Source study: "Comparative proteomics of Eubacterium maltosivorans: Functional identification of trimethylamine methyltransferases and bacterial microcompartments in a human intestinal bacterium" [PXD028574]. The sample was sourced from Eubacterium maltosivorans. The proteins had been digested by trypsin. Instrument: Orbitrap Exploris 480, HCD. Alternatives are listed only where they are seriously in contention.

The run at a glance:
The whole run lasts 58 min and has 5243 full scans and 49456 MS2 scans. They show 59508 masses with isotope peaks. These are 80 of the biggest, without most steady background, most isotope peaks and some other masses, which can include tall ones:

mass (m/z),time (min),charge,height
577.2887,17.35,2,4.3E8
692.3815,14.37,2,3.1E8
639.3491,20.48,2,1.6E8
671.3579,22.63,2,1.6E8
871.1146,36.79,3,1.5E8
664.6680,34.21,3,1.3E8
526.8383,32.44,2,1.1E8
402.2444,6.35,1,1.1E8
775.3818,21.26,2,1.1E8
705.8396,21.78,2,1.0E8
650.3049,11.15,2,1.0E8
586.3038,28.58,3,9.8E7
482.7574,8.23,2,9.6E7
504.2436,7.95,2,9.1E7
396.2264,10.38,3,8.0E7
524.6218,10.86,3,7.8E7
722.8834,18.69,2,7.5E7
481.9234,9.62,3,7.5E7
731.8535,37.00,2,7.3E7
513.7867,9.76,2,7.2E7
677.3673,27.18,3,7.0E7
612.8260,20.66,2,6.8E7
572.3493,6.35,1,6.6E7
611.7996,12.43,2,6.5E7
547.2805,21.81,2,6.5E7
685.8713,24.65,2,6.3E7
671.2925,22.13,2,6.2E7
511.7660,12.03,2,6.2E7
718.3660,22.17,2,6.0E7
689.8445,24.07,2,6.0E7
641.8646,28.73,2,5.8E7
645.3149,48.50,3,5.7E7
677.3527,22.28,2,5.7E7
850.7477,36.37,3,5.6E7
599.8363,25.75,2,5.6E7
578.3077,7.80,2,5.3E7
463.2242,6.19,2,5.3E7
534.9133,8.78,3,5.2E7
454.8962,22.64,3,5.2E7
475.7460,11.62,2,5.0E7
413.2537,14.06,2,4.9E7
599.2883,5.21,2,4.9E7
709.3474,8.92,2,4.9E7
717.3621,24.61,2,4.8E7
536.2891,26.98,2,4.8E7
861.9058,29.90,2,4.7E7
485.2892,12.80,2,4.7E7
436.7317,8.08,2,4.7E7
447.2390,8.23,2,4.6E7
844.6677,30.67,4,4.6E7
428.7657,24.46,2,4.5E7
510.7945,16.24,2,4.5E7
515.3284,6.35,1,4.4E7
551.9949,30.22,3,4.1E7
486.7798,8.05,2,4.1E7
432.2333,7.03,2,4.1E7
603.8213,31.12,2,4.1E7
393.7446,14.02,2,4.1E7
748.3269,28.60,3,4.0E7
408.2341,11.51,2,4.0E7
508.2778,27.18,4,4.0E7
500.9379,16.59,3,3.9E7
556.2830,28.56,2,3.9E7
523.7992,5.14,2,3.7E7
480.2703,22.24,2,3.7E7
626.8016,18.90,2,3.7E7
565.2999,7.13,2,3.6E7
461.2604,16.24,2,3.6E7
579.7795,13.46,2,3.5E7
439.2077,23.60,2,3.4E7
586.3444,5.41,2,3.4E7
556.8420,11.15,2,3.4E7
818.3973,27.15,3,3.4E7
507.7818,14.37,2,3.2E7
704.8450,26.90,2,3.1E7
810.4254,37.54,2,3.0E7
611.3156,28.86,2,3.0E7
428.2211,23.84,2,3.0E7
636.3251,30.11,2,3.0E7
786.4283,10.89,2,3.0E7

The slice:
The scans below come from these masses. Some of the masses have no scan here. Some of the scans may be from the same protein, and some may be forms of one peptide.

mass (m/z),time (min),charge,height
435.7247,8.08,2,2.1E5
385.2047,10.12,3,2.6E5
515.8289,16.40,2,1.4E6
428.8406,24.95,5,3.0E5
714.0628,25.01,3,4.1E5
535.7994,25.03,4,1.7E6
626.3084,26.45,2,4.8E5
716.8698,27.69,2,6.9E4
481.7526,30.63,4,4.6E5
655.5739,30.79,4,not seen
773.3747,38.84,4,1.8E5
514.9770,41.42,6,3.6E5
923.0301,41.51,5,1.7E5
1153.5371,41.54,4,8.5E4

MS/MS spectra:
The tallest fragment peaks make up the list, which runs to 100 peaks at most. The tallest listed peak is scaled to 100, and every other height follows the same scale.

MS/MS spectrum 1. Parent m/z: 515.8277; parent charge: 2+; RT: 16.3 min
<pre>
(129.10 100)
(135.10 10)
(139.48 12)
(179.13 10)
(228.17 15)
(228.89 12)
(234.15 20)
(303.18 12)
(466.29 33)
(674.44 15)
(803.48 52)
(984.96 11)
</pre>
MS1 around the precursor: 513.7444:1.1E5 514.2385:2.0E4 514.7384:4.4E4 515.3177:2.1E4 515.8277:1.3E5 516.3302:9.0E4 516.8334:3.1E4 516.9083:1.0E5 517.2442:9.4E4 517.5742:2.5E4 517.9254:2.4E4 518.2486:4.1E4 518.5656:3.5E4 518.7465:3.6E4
Rank 1: VKELTLLSK
Posterior probability: 99%
Ions assigned: 129.10 -> y1-H2O, 228.17 -> b2, 234.15 -> y2, 466.29 -> y8++, 674.44 -> y6, 803.48 -> y7

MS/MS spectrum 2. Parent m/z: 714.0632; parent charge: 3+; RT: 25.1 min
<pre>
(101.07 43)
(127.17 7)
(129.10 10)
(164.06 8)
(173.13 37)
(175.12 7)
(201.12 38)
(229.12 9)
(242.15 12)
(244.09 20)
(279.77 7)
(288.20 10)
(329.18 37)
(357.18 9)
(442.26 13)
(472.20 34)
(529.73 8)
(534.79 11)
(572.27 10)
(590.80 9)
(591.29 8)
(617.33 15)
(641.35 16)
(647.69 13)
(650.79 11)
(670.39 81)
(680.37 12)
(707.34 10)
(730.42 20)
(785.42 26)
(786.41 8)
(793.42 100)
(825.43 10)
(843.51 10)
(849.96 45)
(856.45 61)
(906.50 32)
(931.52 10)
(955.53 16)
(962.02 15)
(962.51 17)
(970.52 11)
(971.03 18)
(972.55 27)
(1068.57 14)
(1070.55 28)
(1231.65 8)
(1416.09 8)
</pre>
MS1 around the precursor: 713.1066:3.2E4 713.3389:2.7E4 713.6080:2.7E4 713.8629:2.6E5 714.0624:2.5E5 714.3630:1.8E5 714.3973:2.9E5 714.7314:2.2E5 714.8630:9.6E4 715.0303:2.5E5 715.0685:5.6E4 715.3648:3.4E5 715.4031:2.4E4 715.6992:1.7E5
Rank 1: SLQILPEKYHGLKDTELR
Posterior probability: 99%
Ions assigned: 101.07 -> immonium Q, 173.13 -> a2, 175.12 -> y1, 201.12 -> b2, 242.15 -> internal LQ, 288.20 -> y2, 329.18 -> b3, 442.26 -> b4, 534.79 -> y9++, 680.37 -> y11++, 793.42 -> y13++, 849.96 -> y14++, 906.50 -> y15++, 931.52 -> y8, 962.02 -> y16-NH3++, 970.52 -> y16++, 1068.57 -> y9, 1231.65 -> y10
Further peaks fit a co-eluting peptide: DIQDVADPVELGR (2+), giving 229.12 -> b2, 472.20 -> b4, 670.39 -> y6, 785.42 -> y7, 856.45 -> y8, 1070.55 -> y10

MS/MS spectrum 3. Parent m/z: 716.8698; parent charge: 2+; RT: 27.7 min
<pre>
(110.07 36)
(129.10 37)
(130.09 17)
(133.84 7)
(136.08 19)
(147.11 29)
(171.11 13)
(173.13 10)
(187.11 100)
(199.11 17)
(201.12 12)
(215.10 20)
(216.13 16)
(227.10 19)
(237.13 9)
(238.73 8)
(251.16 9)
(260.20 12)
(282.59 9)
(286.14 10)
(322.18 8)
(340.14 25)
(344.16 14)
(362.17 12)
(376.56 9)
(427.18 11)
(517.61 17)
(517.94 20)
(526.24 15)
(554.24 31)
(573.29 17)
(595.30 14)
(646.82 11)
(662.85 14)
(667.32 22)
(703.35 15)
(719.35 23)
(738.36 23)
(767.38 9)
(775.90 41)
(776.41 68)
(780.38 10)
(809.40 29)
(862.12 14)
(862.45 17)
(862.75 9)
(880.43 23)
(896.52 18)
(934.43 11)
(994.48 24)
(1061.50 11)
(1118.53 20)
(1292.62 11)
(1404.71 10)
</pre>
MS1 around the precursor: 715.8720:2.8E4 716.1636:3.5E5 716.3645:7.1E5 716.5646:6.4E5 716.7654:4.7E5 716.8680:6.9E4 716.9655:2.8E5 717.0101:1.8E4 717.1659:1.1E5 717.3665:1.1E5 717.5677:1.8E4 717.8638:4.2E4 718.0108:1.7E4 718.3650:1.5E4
Rank 1: unassigned
Some peaks fit a peptide that may have been co-isolated: DVAMHIAAANPTYVSKEEVPEAEVEHEKEILK (5+), giving 147.11 -> y1, 215.10 -> b2, 260.20 -> y2, 286.14 -> b3, 554.24 -> b5, 667.32 -> b6, 738.36 -> b7, 809.40 -> b8, 880.43 -> b9, 896.52 -> y7, 994.48 -> b10

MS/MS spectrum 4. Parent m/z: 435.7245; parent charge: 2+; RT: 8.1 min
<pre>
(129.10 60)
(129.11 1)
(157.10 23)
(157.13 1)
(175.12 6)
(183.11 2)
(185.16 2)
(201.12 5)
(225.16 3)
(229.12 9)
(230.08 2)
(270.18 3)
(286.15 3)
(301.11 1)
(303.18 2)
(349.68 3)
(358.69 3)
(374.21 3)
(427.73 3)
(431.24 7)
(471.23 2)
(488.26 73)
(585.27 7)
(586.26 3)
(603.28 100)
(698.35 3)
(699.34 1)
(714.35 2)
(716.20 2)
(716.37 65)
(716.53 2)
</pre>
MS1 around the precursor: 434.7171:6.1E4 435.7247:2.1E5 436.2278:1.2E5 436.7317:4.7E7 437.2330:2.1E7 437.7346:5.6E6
Rank 1: REPTDPR
Posterior probability: 30%
Ions assigned: 129.11 -> a1, 175.12 -> y1, 286.15 -> b2, 471.23 -> y4-NH3, 714.35 -> y6

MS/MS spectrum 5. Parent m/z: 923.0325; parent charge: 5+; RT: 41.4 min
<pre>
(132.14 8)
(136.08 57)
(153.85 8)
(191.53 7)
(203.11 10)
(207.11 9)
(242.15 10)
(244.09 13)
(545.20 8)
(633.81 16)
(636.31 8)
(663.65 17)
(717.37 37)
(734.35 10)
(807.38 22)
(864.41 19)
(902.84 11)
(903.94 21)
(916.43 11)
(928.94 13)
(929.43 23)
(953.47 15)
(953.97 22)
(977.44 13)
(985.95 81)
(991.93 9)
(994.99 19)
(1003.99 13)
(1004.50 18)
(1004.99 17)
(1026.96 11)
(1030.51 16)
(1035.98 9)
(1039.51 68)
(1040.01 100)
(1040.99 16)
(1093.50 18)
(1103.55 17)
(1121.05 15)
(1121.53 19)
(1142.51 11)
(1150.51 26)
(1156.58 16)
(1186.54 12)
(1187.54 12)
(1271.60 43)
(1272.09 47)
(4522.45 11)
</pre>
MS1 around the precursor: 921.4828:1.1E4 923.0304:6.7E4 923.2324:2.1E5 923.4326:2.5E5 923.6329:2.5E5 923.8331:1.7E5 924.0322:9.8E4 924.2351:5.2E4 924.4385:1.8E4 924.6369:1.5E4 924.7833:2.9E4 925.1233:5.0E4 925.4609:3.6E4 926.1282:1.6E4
Rank 1: LQDEGKNPFEITRYDVTAYADDVNENFEAYEEKPVSMAGR
Posterior probability: 90%
Ions assigned: 136.08 -> immonium Y, 242.15 -> b2, 244.09 -> internal QD, 633.81 -> y11++, 636.31 -> b11++, 717.37 -> y7, 807.38 -> y14++, 864.41 -> y15++, 903.94 -> b15++, 928.94 -> y16++, 929.43 -> y16++ isotope, 953.47 -> b16++, 953.97 -> b16++ isotope, 977.44 -> y17-NH3++, 985.95 -> y17++, 994.99 -> b17-H2O++, 1003.99 -> b17++, 1004.50 -> b17++ isotope, 1026.96 -> y18-NH3++, 1030.51 -> b18-H2O++, 1039.51 -> b18++, 1040.01 -> b18++ isotope, 1103.55 -> y10, 1121.05 -> b19++, 1150.51 -> y20++, 1156.58 -> b20++

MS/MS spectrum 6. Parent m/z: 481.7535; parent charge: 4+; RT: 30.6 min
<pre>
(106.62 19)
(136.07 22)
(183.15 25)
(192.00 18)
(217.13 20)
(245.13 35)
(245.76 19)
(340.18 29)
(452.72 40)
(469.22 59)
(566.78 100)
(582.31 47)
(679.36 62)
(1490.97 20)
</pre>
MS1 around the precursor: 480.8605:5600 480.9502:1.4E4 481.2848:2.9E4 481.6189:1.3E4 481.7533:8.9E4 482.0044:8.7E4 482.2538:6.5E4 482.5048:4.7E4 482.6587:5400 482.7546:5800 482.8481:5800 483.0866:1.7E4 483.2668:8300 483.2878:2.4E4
Rank 1: PFVTHHNALDIPLYMR
Posterior probability: 90%
Ions assigned: 136.07 -> immonium Y, 217.13 -> a2, 245.13 -> b2, 340.18 -> y5++, 452.72 -> b8++, 469.22 -> y3, 566.78 -> b10++, 582.31 -> b5, 679.36 -> y5

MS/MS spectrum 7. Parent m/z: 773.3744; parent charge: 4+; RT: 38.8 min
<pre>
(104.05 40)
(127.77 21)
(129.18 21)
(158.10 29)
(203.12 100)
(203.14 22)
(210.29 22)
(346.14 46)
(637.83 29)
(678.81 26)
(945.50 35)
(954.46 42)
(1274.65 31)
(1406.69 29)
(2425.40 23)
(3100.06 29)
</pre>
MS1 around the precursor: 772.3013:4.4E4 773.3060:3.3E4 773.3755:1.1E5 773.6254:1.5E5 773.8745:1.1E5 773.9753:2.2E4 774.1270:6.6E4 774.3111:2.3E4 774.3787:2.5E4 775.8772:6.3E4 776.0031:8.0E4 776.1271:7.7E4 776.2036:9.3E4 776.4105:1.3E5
Rank 1: MVDLVEEHTGVNFDVMTDLAEAQEAAKK
Posterior probability: 60%
Ions assigned: 104.05 -> immonium M, 203.12 -> a2, 346.14 -> b3, 637.83 -> y12++, 945.50 -> y9, 1274.65 -> y12

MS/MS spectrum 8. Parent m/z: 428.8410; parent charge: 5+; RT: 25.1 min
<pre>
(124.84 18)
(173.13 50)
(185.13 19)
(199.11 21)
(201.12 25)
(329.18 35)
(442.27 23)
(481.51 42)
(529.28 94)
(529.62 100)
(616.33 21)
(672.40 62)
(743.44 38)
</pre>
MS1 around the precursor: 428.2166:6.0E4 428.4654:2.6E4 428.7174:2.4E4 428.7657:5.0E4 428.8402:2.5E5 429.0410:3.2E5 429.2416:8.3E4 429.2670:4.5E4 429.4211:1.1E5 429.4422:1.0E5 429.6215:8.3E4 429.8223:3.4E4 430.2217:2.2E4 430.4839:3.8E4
The same neutral mass as scan 2, at another charge and at about the same time. The peaks in common include that scan's b2, b3 and b4.
Rank 1: SLQILPEKYHGLKDTELR
Posterior probability: 90%
Ions assigned: 173.13 -> a2, 201.12 -> b2, 329.18 -> b3, 442.27 -> b4, 529.28 -> y13+++, 529.62 -> y13+++ isotope, 616.33 -> y10++

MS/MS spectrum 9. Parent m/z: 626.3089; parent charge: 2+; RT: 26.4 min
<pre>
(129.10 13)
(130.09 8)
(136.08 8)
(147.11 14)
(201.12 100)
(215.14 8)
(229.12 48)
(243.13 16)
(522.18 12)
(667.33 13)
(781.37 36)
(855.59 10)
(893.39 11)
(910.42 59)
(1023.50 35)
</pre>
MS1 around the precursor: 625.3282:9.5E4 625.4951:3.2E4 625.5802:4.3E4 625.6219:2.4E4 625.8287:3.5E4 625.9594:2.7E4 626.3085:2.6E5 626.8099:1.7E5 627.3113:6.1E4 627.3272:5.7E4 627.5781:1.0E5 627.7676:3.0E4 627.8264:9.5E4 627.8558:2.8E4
Rank 1: DLLENYDEIK
Posterior probability: 99%
Ions assigned: 129.10 -> y1-H2O, 130.09 -> y1-NH3, 136.08 -> immonium Y, 147.11 -> y1, 201.12 -> a2, 215.14 -> internal LE-CO, 229.12 -> b2, 243.13 -> internal LE, 522.18 -> internal ENYD, 667.33 -> y5, 781.37 -> y6, 893.39 -> y7-NH3, 910.42 -> y7, 1023.50 -> y8

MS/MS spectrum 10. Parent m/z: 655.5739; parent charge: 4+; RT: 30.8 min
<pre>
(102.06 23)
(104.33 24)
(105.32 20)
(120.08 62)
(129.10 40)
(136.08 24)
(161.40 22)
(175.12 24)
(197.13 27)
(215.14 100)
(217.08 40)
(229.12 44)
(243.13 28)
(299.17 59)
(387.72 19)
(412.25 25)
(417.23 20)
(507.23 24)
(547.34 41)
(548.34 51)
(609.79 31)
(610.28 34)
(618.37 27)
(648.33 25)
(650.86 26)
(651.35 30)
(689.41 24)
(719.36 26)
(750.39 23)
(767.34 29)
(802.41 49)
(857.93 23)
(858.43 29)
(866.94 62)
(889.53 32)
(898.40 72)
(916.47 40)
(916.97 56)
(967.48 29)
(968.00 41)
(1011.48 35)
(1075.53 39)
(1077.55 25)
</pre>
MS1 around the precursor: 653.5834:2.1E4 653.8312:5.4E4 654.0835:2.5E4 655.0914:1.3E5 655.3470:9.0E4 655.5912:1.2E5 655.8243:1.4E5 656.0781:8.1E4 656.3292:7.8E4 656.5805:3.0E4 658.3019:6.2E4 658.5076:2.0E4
Rank 1: EILDTDTVEYEGHDISLAAPFKR
Posterior probability: 90%
Ions assigned: 102.06 -> a1, 120.08 -> immonium F, 136.08 -> immonium Y, 175.12 -> y1, 215.14 -> a2, 243.13 -> b2, 547.34 -> y4, 618.37 -> y5, 689.41 -> y6, 802.41 -> y14++, 857.93 -> y15-H2O++, 858.43 -> y15-NH3++, 866.94 -> y15++, 889.53 -> y8, 916.47 -> y16++, 916.97 -> y16++ isotope

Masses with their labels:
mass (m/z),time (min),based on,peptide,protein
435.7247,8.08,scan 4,REPTDPR (only a guess),"lysS, if the peptide is right"
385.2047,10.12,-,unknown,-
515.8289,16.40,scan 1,VKELTLLSK,lysS
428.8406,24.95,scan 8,SLQILPEKYHGLKDTELR,lysS
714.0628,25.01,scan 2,SLQILPEKYHGLKDTELR,lysS
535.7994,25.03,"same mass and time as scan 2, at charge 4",SLQILPEKYHGLKDTELR,lysS
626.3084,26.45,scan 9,DLLENYDEIK,lysS
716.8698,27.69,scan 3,unknown,-
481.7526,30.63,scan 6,PFVTHHNALDIPLYMR,lysS
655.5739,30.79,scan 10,EILDTDTVEYEGHDISLAAPFKR,lysS
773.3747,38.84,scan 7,MVDLVEEHTGVNFDVMTDLAEAQEAAKK (uncertain),"lysS, if the peptide is right"
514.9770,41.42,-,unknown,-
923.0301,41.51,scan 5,LQDEGKNPFEITRYDVTAYADDVNENFEAYEEKPVSMAGR,lysS
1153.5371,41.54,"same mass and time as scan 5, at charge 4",LQDEGKNPFEITRYDVTAYADDVNENFEAYEEKPVSMAGR,lysS

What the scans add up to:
- Scans 1, 2, 5, 6, 8, 9 and 10: 6 peptides of Lysine--tRNA ligase (lysS, A0A4P9C887). These scans cover residues 20-59, 88-97, 123-149, 205-220 and 287-309 of its 488 residues. Scans 4 and 7 may belong here too.